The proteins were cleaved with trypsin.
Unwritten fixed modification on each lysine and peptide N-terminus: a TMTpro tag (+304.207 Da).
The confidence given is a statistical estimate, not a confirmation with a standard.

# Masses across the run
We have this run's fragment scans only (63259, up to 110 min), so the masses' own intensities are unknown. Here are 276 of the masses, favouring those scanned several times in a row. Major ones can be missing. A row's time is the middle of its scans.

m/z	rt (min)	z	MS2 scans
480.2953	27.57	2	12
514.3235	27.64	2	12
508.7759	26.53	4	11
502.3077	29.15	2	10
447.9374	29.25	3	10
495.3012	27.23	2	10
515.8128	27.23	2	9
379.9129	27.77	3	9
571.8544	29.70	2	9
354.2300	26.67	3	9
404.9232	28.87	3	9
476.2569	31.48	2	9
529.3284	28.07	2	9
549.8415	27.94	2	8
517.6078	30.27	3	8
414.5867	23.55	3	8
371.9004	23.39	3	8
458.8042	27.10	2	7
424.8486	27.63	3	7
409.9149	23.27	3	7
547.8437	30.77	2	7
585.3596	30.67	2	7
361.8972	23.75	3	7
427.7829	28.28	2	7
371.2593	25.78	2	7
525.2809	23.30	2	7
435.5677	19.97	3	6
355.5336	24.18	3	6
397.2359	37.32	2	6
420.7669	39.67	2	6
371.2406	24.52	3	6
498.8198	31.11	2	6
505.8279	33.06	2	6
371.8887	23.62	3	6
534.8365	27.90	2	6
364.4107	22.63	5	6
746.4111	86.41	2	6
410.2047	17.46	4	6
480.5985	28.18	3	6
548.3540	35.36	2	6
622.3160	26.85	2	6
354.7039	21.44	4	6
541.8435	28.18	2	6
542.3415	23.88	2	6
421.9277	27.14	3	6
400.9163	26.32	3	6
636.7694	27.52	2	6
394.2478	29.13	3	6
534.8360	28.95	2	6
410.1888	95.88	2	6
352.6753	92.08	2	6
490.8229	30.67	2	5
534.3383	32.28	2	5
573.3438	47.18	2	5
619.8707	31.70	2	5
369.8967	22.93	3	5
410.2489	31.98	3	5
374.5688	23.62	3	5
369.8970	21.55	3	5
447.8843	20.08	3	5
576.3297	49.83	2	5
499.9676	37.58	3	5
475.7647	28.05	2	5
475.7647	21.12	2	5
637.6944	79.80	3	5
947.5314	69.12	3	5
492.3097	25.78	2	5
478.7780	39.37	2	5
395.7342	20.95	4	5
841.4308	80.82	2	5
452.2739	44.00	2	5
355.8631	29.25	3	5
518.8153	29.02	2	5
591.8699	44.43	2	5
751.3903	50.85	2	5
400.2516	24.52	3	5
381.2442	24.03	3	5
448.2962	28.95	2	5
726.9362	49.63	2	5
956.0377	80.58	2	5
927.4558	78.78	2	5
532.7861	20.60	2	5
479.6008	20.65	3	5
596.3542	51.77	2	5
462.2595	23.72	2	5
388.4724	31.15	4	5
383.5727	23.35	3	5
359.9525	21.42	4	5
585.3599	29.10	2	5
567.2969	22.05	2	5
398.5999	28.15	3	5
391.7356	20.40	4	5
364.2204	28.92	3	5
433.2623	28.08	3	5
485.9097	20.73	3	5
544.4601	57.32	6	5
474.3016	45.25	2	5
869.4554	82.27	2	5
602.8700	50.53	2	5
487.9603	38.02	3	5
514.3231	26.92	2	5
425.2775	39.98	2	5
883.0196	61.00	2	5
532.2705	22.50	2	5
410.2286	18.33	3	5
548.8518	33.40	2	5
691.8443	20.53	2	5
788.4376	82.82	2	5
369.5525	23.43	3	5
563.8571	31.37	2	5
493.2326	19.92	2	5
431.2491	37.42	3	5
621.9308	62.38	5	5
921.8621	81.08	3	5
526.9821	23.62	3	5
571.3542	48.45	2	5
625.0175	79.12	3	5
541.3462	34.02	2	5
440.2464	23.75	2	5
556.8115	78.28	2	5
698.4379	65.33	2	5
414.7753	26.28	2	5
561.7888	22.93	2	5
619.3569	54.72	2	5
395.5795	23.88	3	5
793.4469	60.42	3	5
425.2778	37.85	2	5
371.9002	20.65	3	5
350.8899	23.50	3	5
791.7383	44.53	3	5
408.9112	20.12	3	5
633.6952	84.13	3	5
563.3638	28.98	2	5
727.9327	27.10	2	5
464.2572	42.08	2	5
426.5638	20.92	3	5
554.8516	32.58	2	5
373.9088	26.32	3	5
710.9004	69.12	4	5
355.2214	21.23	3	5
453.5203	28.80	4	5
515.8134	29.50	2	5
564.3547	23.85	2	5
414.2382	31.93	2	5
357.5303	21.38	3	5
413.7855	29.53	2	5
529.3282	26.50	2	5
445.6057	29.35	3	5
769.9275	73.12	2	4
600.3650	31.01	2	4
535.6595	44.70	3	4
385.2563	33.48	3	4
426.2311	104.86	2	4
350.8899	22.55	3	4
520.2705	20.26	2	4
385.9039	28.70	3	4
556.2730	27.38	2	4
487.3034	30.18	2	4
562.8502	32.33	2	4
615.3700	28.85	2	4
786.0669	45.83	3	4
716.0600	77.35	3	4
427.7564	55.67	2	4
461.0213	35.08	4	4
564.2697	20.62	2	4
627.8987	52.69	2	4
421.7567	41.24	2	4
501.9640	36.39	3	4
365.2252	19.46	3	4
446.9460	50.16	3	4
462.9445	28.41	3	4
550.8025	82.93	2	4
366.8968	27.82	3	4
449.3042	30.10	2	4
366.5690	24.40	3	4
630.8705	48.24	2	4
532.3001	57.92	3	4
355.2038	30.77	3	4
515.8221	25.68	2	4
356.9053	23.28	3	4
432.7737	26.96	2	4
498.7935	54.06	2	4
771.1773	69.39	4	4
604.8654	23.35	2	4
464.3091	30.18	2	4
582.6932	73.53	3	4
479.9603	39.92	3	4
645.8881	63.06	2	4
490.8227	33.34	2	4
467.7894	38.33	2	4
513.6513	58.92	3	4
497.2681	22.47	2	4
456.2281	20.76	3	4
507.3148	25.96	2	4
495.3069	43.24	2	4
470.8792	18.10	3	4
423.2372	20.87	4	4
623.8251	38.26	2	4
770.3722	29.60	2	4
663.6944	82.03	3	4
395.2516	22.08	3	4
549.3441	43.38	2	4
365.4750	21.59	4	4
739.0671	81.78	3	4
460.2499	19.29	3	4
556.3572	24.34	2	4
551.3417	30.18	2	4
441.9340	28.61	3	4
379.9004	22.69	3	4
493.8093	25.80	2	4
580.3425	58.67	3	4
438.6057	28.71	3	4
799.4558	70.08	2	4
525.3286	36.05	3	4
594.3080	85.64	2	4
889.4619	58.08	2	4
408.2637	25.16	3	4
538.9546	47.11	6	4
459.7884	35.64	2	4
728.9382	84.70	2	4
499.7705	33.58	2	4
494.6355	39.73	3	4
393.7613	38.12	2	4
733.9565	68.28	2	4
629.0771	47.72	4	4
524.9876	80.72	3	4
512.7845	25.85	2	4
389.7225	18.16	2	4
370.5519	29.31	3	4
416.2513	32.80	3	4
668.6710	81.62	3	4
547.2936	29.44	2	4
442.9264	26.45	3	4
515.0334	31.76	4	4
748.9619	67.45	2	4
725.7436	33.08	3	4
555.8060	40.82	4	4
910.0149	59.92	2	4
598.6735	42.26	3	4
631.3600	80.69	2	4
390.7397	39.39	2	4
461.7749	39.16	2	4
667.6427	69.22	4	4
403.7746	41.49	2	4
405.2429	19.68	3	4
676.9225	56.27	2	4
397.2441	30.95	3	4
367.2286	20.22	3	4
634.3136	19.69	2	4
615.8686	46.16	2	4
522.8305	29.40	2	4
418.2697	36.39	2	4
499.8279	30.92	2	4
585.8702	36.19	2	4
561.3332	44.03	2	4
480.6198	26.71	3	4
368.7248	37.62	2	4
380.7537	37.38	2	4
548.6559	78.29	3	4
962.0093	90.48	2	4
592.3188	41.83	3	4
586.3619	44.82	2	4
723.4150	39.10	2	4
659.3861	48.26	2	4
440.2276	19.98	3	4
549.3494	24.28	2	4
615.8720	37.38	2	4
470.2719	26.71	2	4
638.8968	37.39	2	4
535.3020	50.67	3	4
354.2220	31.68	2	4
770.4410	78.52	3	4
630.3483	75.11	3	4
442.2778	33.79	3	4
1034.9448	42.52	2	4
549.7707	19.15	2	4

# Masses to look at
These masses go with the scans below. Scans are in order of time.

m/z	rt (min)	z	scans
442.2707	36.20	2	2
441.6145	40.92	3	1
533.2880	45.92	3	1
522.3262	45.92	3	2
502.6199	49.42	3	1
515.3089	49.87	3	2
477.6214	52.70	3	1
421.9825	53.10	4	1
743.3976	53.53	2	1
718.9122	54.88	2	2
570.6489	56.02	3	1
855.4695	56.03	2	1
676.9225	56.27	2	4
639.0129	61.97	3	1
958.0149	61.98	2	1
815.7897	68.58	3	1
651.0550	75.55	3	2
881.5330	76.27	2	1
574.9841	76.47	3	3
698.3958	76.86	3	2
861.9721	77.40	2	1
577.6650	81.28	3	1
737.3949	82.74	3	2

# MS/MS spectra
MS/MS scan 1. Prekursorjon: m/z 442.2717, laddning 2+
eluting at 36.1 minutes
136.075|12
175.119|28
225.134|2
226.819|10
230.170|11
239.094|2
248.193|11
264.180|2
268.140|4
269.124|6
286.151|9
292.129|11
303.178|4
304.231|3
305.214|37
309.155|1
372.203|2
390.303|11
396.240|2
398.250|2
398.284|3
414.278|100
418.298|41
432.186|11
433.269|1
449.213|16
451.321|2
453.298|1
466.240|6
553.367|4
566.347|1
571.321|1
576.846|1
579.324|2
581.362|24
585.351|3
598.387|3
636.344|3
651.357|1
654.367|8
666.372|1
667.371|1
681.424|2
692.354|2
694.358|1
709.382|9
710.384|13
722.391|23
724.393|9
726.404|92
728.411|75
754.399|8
Putative peptide: unassigned

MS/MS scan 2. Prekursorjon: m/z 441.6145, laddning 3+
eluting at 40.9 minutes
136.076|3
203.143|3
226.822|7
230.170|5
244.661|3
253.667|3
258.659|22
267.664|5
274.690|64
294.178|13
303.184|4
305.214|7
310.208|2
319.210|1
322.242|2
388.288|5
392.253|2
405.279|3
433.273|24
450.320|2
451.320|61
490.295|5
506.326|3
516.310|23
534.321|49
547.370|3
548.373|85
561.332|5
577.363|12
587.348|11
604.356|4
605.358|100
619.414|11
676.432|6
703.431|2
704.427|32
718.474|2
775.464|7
Putative peptide: QTAVAPK - 0.99
Fragment matches:
274.690 y2^2+
305.214 whole tag
310.208 y3^2+
405.279 a1
433.273 b1
451.320 y1
506.326 a2
516.310 b2-H2O
534.321 b2
548.373 y2
577.363 a3
587.348 b3-H2O
605.358 b3
619.414 y3
676.432 a4
704.427 b4
718.474 y4
775.464 b5

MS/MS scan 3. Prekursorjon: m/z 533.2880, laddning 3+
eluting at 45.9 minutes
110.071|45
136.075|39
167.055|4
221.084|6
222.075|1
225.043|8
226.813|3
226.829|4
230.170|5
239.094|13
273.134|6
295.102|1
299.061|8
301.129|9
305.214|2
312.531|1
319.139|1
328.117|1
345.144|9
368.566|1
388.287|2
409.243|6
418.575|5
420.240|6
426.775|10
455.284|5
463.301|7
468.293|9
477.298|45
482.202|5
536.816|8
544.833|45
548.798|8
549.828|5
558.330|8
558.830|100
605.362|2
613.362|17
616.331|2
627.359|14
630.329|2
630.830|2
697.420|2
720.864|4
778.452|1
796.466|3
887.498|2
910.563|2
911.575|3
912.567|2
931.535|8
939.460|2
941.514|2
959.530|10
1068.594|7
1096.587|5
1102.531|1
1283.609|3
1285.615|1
Putative peptide: DKTYHYY - 0.90
Fragment matches:
110.071 immonium H
136.075 immonium Y
273.134 int. YH-CO
301.129 int. YH
305.214 whole tag
345.144 y2
420.240 b1
426.775 b2^2+
468.293 b3-H2O^2+
477.298 b3^2+
482.202 y3
549.828 b4-H2O^2+
558.830 b4^2+
627.359 b5^2+
697.420 int. KTY

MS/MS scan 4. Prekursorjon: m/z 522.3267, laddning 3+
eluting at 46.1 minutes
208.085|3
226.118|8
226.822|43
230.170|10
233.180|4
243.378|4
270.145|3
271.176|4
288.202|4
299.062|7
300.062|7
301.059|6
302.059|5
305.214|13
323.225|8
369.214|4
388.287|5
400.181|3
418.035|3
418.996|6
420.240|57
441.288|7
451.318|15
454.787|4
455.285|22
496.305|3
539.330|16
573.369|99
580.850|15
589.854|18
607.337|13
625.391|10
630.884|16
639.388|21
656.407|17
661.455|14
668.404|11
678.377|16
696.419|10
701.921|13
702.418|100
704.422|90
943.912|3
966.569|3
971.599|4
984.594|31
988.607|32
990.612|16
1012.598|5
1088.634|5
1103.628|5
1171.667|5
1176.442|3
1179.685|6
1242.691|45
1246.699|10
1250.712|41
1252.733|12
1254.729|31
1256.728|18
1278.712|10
Putative peptide: N(+0.98)GKPATVLR - 0.95
Fragment matches:
270.145 int. PAT
271.176 y2-NH3
288.202 y2
305.214 whole tag
369.214 int. PATV
420.240 b1
455.285 b3^2+
539.330 b5^2+
573.369 y8^2+
580.850 b6-H2O^2+
589.854 b6^2+
639.388 b7^2+
656.407 y6
988.607 b4-H2O

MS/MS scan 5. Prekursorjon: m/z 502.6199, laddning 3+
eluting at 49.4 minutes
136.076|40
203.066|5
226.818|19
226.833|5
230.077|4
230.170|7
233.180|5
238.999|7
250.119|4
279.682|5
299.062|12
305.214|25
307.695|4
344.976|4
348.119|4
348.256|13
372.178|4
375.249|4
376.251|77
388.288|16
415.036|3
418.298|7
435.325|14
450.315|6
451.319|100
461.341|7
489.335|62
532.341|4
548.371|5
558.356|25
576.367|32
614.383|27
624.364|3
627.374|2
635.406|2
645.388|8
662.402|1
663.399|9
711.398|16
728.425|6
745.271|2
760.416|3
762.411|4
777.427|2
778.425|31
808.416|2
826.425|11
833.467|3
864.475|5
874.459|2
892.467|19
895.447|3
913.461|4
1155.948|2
Putative peptide: ALSSDNYK - 0.99
Fragment matches:
136.076 immonium Y
203.066 int. SD
230.077 int. DN
305.214 whole tag
307.695 y2^2+
348.256 a1
376.251 b1
451.319 y1
461.341 a2
489.335 b2
548.371 a3
558.356 b3-H2O
576.367 b3
614.383 y2
635.406 a4
645.388 b4-H2O
663.399 b4
711.398 y3-NH3
728.425 y3
760.416 b5-H2O
778.425 b5
826.425 y4-NH3
864.475 a6
874.459 b6-H2O
892.467 b6
913.461 y5-NH3

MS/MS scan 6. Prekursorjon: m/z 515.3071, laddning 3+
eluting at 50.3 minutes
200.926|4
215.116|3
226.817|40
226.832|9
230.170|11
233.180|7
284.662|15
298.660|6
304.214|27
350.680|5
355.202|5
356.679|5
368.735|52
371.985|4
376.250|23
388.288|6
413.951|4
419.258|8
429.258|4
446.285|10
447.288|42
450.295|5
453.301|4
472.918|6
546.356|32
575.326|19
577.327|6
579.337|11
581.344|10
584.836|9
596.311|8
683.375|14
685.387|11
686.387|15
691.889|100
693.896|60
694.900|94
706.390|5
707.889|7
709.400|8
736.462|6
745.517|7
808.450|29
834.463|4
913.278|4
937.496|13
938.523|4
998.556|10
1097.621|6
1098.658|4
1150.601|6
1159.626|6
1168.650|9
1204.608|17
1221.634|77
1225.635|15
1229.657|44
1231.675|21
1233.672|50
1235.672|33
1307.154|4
Putative peptide: AAVFDEKR - 0.99
Fragment matches:
304.214 y2^2+
368.735 y3^2+
376.250 b1
447.288 b2
546.356 b3
584.836 y7^2+
736.462 y3
808.450 b5
834.463 y4-NH3
937.496 b6
998.556 y5
1097.621 y6

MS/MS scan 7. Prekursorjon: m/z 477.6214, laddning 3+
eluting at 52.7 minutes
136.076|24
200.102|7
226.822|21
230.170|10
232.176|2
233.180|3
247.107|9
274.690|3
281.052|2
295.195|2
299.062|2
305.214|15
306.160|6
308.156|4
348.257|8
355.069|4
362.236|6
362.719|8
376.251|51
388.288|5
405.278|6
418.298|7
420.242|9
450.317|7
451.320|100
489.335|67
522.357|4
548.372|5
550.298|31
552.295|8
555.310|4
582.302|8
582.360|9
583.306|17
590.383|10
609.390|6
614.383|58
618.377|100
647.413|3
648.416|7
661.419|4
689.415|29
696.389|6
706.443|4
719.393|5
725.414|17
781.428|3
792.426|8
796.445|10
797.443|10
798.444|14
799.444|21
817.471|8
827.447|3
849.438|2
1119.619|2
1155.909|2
Putative peptide: ALEAQYK - 0.98
Fragment matches:
136.076 immonium Y
200.102 int. AQ
305.214 whole tag
348.257 a1
376.251 b1
451.320 y1
489.335 b2
590.383 a3
614.383 y2
618.377 b3
661.419 a4
689.415 b4
725.414 y3-NH3
796.445 y4-NH3
817.471 b5

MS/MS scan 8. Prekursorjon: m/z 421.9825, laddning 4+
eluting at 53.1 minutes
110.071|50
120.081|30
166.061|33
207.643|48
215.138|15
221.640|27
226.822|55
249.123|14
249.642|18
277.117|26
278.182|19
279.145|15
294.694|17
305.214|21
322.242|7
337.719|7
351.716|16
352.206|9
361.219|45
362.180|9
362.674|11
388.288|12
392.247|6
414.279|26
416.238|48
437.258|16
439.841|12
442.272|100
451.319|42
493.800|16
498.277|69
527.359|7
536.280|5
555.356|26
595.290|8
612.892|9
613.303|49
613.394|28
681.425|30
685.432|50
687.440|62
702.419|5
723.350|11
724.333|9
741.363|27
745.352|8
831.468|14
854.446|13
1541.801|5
Putative peptide: HLFEIQN(+0.98)HSVR - 0.98
Fragment matches:
110.071 immonium H
120.081 immonium F
221.640 b1^2+
249.123 int. FE-CO
249.642 y4^2+
277.117 int. FE
278.182 b2^2+
305.214 whole tag
351.716 b3^2+
361.219 y3
362.180 y6-H2O^2+
362.674 y6-NH3^2+
414.279 a1
416.238 b4^2+
442.272 b1
498.277 y4
527.359 a2
555.356 b2
595.290 y5-H2O
613.303 y5
702.419 b3
723.350 y6-H2O
724.333 y6-NH3
741.363 y6
831.468 b4
854.446 y7

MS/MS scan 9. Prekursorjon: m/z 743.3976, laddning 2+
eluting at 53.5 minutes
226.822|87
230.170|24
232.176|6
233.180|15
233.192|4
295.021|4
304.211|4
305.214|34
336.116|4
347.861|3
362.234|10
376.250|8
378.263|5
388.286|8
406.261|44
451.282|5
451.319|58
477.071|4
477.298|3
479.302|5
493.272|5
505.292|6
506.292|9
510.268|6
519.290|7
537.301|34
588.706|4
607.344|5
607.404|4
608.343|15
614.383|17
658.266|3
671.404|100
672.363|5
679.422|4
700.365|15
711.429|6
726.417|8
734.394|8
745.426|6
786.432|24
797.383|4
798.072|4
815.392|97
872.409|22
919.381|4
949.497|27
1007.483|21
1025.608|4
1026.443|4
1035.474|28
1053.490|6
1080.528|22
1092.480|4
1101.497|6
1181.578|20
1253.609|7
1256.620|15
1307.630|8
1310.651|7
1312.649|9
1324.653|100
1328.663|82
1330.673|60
Putative peptide: TMYDGYK - 0.99
Fragment matches:
305.214 whole tag
336.116 int. YDG
378.263 a1
406.261 b1
451.319 y1
519.290 b2-H2O
537.301 b2
614.383 y2
671.404 y3
672.363 a3
700.365 b3
734.394 prec-H2O^2+
786.432 y4
797.383 b4-H2O
815.392 b4
872.409 b5
949.497 y5
1007.483 a6
1035.474 b6
1080.528 y6

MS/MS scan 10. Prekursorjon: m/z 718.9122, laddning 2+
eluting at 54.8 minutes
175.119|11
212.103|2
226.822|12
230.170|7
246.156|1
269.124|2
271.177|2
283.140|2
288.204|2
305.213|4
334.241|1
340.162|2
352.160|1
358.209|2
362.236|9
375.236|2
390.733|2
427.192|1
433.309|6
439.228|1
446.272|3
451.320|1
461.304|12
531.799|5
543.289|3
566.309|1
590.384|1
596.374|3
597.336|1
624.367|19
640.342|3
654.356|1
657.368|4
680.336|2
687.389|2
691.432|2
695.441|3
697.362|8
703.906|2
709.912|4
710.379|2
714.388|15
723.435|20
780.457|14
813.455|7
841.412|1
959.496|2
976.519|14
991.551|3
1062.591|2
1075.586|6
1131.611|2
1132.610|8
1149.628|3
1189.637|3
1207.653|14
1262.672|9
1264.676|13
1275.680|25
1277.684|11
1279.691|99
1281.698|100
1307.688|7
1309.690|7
Putative peptide: GVYVGPNASLR - 0.99
Fragment matches:
175.119 y1
269.124 int. GPN
271.177 y2-NH3
283.140 int. PNA
288.204 y2
305.213 whole tag
334.241 a1
340.162 int. GPNA
358.209 y3-NH3
362.236 b1
375.236 y3
433.309 a2
446.272 y4
461.304 b2
543.289 y5-NH3
596.374 a3
624.367 b3
640.342 y6-NH3
657.368 y6
695.441 a4
697.362 y7-NH3
709.912 prec-H2O^2+
714.388 y7
723.435 b4
780.457 b5
813.455 y8
959.496 y9-NH3
976.519 y9
991.551 b7
1062.591 b8
1075.586 y10
1131.611 b9-H2O
1149.628 b9

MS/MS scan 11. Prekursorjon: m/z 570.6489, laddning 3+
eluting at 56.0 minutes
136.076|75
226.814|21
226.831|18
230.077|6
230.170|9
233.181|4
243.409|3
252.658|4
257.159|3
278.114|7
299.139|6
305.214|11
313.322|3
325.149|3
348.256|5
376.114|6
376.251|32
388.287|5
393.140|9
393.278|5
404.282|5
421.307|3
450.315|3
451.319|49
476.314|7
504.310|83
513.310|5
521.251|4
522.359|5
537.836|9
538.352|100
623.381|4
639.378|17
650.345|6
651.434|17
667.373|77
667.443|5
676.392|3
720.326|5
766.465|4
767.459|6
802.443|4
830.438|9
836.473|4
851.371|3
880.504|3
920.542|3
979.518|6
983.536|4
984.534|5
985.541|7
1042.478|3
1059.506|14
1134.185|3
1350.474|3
Putative peptide: AQYYNDLSK - 0.99
Fragment matches:
136.076 immonium Y
230.077 int. ND
278.114 int. YN
305.214 whole tag
348.256 a1
376.251 b1
393.140 int. YND
451.319 y1
476.314 a2
504.310 b2
538.352 y2
639.378 a3
650.345 b3-NH3
651.434 y3
667.373 b3
766.465 y4
802.443 a4
830.438 b4
880.504 y5
1042.478 b6-NH3
1059.506 b6

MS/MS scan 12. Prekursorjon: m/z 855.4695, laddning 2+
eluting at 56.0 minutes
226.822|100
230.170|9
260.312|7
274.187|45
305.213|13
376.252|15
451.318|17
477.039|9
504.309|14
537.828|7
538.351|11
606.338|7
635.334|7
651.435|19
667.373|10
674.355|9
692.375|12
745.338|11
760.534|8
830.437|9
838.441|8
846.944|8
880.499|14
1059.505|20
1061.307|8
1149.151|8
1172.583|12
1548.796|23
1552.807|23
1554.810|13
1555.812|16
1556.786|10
The same neutral mass as scan 11, at another charge and at about the same time. The peaks in common include scan 11's b2, b3, b4, b6, y1, y2, y3 and y5.
Putative peptide: AQYYNDLSK - 0.99
Fragment matches:
305.213 whole tag
376.252 b1
451.318 y1
504.309 b2
538.351 y2
651.435 y3
667.373 b3
830.437 b4
880.499 y5
1059.505 b6
1172.583 b7

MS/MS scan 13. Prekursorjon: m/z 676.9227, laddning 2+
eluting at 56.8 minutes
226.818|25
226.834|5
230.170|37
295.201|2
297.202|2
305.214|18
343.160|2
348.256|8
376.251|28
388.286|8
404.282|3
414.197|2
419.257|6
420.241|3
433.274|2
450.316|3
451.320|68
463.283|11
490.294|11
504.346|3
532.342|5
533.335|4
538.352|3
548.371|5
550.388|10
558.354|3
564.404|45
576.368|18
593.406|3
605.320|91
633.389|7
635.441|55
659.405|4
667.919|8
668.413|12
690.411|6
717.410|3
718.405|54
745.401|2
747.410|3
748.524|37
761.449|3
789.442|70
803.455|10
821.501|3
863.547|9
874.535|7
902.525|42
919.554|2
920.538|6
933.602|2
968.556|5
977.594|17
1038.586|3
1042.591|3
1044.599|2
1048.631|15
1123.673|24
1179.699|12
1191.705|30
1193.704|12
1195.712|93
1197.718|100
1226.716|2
Putative peptide: ANDIALK - 0.99
Fragment matches:
305.214 whole tag
343.160 int. NDI
348.256 a1
376.251 b1
414.197 int. NDIA
451.320 y1
490.294 b2
564.404 y2
605.320 b3
635.441 y3
667.919 prec-H2O^2+
668.413 prec-NH3^2+
690.411 a4
718.405 b4
748.524 y4
761.449 a5
789.442 b5
863.547 y5
874.535 a6
902.525 b6
977.594 y6

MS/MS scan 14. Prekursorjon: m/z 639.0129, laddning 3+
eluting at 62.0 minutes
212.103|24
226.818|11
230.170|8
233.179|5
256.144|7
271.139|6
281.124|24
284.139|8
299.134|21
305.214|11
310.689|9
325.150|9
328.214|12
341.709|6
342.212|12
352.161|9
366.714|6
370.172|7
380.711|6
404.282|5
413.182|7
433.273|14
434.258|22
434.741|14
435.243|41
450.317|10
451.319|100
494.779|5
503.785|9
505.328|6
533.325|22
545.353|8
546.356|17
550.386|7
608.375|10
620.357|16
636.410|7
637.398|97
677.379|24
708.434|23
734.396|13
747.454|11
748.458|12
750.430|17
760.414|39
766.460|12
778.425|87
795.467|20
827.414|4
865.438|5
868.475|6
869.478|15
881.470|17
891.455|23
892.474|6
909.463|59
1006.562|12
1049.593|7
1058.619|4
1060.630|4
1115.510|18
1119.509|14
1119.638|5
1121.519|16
Putative peptide: EVSGTMPNSAWK - 0.99
Fragment matches:
212.103 int. PN
281.124 int. PNS-H2O
299.134 int. PNS
305.214 whole tag
310.689 y2-NH3^2+
370.172 int. PNSA
434.258 b1
451.319 y1
494.779 y6-H2O^2+
503.785 y6^2+
505.328 a2
533.325 b2
620.357 b3
637.398 y2
677.379 b4
708.434 y3
750.430 a5
760.414 b5-H2O
778.425 b5
795.467 y4
881.470 a6
891.455 b6-H2O
909.463 b6
1006.562 y6

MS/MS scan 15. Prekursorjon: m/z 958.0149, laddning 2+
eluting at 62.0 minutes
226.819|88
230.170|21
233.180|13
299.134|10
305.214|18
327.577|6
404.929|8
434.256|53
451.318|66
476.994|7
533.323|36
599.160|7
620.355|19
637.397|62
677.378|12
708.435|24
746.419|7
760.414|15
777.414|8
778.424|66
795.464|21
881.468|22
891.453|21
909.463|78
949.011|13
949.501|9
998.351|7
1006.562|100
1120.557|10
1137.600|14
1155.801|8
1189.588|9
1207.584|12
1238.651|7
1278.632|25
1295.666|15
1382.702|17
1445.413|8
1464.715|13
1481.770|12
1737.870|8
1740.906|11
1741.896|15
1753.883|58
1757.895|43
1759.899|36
Same neutral mass as scan 14, at another charge and at about the same time. The peaks in common include scan 14's b4, b5, b6, y1, y2, y3, y4 and y6.
Putative peptide: EVSGTMPNSAWK - 0.99
Fragment matches:
299.134 int. PNS
305.214 whole tag
434.256 b1
451.318 y1
533.323 b2
620.355 b3
637.397 y2
677.378 b4
708.435 y3
760.414 b5-H2O
778.424 b5
795.464 y4
881.468 a6
891.453 b6-H2O
909.463 b6
949.011 prec-H2O^2+
949.501 prec-NH3^2+
1006.562 y6
1120.557 b8
1137.600 y7
1189.588 b9-H2O
1207.584 b9
1238.651 y8
1278.632 b10
1295.666 y9
1382.702 y10
1464.715 b11
1481.770 y11

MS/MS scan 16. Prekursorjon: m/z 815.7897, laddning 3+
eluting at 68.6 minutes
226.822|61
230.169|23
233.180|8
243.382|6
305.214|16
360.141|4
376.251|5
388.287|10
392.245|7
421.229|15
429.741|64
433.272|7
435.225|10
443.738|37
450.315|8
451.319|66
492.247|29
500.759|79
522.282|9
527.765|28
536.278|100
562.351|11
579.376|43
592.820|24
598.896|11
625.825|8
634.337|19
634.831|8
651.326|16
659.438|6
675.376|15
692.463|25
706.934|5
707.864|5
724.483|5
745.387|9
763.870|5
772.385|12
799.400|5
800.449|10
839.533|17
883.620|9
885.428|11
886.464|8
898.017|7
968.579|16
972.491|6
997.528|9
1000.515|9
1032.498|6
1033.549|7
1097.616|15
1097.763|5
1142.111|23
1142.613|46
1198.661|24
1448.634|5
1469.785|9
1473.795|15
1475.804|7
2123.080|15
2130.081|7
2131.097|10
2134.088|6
Putative peptide: SSGDFSFSEAELKK selected as M+1 - 0.90
Fragment matches:
305.214 whole tag
392.245 b1
451.319 y1
598.896 y5^2+
651.326 b4
706.934 y7^2+
883.620 y2
885.428 b6
997.528 b13^2+
1032.498 b7
1448.634 b11

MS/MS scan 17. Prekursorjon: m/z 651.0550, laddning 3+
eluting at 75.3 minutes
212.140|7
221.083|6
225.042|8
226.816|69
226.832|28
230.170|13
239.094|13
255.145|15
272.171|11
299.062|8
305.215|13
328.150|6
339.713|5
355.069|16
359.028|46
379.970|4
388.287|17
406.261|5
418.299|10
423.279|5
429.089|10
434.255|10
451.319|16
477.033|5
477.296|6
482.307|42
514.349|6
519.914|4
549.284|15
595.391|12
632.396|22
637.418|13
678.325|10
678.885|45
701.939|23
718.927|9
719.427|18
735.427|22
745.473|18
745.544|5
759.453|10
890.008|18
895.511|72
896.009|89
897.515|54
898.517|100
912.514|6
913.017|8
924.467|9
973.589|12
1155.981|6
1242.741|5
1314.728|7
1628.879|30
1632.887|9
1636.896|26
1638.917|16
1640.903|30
Putative peptide: EDEFVKIPLPR - 0.99
Fragment matches:
255.145 y2-NH3
272.171 y2
305.215 whole tag
406.261 a1
434.255 b1
482.307 y4
514.349 y6^2+
549.284 b2
595.391 y5
637.418 y8^2+
678.325 b3
678.885 b6^2+
701.939 y9^2+
735.427 b7^2+
759.453 y10^2+
924.467 b5

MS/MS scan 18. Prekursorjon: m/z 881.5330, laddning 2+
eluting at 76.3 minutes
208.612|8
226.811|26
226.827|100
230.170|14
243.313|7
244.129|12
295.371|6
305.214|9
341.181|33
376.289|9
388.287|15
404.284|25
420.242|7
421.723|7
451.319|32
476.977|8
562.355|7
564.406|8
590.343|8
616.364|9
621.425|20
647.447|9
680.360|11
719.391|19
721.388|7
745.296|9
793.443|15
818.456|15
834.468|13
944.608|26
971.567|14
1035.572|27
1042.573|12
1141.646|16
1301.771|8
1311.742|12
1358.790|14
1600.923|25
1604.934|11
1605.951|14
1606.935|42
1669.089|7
Putative peptide: VGEEVE(-18.01)IVGIK - 0.90
Fragment matches:
305.214 whole tag
376.289 a1
404.284 b1
451.319 y1
562.355 a3
564.406 y2
590.343 b3
621.425 y3
719.391 b4
818.456 b5
944.608 y6
1042.573 b7
1141.646 b8
1301.771 y9
1311.742 b10
1358.790 y10

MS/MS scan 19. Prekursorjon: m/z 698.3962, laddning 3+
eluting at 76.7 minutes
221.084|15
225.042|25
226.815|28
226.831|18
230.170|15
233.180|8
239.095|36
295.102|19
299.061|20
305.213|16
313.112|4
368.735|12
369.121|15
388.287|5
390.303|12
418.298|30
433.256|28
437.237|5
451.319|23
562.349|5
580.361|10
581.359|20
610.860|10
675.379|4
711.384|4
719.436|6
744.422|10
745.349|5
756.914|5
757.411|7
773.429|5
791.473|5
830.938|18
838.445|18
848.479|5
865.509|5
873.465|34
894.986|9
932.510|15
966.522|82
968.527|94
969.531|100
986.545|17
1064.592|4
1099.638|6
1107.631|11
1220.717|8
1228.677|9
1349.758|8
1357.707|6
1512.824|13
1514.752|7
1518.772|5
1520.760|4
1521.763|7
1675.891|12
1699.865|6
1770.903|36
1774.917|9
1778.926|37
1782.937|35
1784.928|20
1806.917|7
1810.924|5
Putative peptide: LYYELLEEREK - 0.99
Fragment matches:
305.213 whole tag
368.735 y3^2+
390.303 a1
418.298 b1
433.256 y4^2+
451.319 y1
562.349 y2-H2O
580.361 y2
581.359 b2
610.860 y7^2+
675.379 y8^2+
719.436 y3-NH3
744.422 b3
756.914 y9^2+
757.411 b9^2+
838.445 y10^2+
848.479 y4-NH3
865.509 y4
873.465 b4
986.545 b5
1099.638 b6
1107.631 y6
1220.717 y7
1228.677 b7
1349.758 y8
1357.707 b8
1512.824 y9
1675.891 y10

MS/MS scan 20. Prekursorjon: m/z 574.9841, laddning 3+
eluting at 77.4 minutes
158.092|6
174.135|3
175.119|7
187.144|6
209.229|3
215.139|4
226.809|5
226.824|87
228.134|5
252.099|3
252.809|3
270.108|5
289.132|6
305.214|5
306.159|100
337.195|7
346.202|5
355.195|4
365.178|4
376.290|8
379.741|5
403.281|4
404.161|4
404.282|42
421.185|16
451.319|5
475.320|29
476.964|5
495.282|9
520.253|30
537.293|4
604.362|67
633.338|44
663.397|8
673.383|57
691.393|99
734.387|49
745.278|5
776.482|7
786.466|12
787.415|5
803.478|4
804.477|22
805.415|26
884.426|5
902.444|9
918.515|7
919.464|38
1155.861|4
Putative peptide: VAESLNATLVDMR - 0.99
Fragment matches:
158.092 y1-NH3
175.119 y1
187.144 int. TL-CO
215.139 int. TL
228.134 int. LN
289.132 y2-NH3
305.214 whole tag
306.159 y2
376.290 a1
404.161 y3-NH3
404.282 b1
421.185 y3
475.320 b2
520.253 y4
604.362 b3
633.338 y5
663.397 a4
673.383 b4-H2O
691.393 b4
734.387 y6
776.482 a5
786.466 b5-H2O
787.415 y7-H2O
804.477 b5
805.415 y7
902.444 y8-NH3
918.515 b6
919.464 y8

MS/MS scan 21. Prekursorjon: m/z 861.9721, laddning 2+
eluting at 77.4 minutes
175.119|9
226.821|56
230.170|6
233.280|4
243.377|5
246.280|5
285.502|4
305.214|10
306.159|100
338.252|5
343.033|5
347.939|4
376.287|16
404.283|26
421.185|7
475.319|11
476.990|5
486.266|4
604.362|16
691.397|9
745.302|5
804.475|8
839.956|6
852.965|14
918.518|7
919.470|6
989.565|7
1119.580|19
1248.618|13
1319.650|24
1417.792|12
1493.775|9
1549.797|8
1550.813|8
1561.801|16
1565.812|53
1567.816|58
The same neutral mass as scan 20, in a different charge state and at about the same time. Shared peaks include that scan's b3, b4, b5, b6, y1, y2, y3 and y8.
Putative peptide: VAESLNATLVDMR - 0.99
Fragment matches:
175.119 y1
305.214 whole tag
306.159 y2
376.287 a1
404.283 b1
421.185 y3
475.319 b2
604.362 b3
691.397 b4
804.475 b5
852.965 prec-H2O^2+
918.518 b6
919.470 y8
989.565 b7
1119.580 y10
1248.618 y11
1319.650 y12
1417.792 b11

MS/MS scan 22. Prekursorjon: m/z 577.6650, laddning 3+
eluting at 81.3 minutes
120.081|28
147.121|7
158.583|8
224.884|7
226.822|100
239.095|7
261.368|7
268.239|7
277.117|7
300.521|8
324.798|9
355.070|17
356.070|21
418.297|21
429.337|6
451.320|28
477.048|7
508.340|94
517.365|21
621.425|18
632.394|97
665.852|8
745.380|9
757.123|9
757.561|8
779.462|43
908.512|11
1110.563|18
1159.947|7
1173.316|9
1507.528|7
Putative peptide: LVDFESDLGK - 0.99
Fragment matches:
120.081 immonium F
277.117 int. FE
418.297 b1
451.320 y1
508.340 y2
517.365 b2
621.425 y3
632.394 b3
779.462 b4
908.512 b5
1110.563 b7

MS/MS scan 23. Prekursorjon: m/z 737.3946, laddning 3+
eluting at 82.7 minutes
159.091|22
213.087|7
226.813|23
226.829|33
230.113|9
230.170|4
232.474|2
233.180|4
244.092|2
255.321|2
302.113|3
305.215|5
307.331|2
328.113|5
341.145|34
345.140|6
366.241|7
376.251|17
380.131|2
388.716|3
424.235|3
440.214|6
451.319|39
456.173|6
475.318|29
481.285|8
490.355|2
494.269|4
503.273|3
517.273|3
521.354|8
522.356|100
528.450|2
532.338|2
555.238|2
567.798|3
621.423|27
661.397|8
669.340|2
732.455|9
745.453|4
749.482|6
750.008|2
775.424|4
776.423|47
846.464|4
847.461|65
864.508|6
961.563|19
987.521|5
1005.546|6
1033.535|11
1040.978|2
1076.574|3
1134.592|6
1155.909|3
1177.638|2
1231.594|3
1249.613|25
Putative peptide: AVWDAWTDPDQVAK - 0.99
Fragment matches:
159.091 immonium W
213.087 int. DP
244.092 int. DQ
302.113 int. WD
305.215 whole tag
328.113 int. DPD
341.145 int. PDQ
376.251 b1
440.214 int. PDQV
451.319 y1
456.173 int. DPDQ
475.318 b2
481.285 y6^2+
522.356 y2
621.423 y3
661.397 b3
732.455 y4-NH3
749.482 y4
776.423 b4
847.461 b5
864.508 y5
961.563 y6
1005.546 a6
1033.535 b6
1134.592 b7
1177.638 y8
1231.594 b8-H2O
1249.613 b8

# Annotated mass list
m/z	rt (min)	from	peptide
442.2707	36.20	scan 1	unknown
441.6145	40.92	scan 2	QTAVAPK
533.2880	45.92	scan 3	DKTYHYY
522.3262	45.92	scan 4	N(+0.98)GKPATVLR
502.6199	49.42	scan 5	ALSSDNYK
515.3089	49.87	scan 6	AAVFDEKR
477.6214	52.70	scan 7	ALEAQYK
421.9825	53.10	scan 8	HLFEIQN(+0.98)HSVR
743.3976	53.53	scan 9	TMYDGYK
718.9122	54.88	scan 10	GVYVGPNASLR
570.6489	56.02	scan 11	AQYYNDLSK
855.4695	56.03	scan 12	AQYYNDLSK
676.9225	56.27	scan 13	ANDIALK
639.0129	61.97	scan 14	EVSGTMPNSAWK
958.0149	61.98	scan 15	EVSGTMPNSAWK
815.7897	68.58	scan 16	SSGDFSFSEAELKK selected as M+1
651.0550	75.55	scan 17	EDEFVKIPLPR
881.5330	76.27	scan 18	VGEEVE(-18.01)IVGIK
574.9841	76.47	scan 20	VAESLNATLVDMR
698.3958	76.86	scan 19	LYYELLEEREK
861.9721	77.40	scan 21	VAESLNATLVDMR
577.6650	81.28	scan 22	LVDFESDLGK
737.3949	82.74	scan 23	AVWDAWTDPDQVAK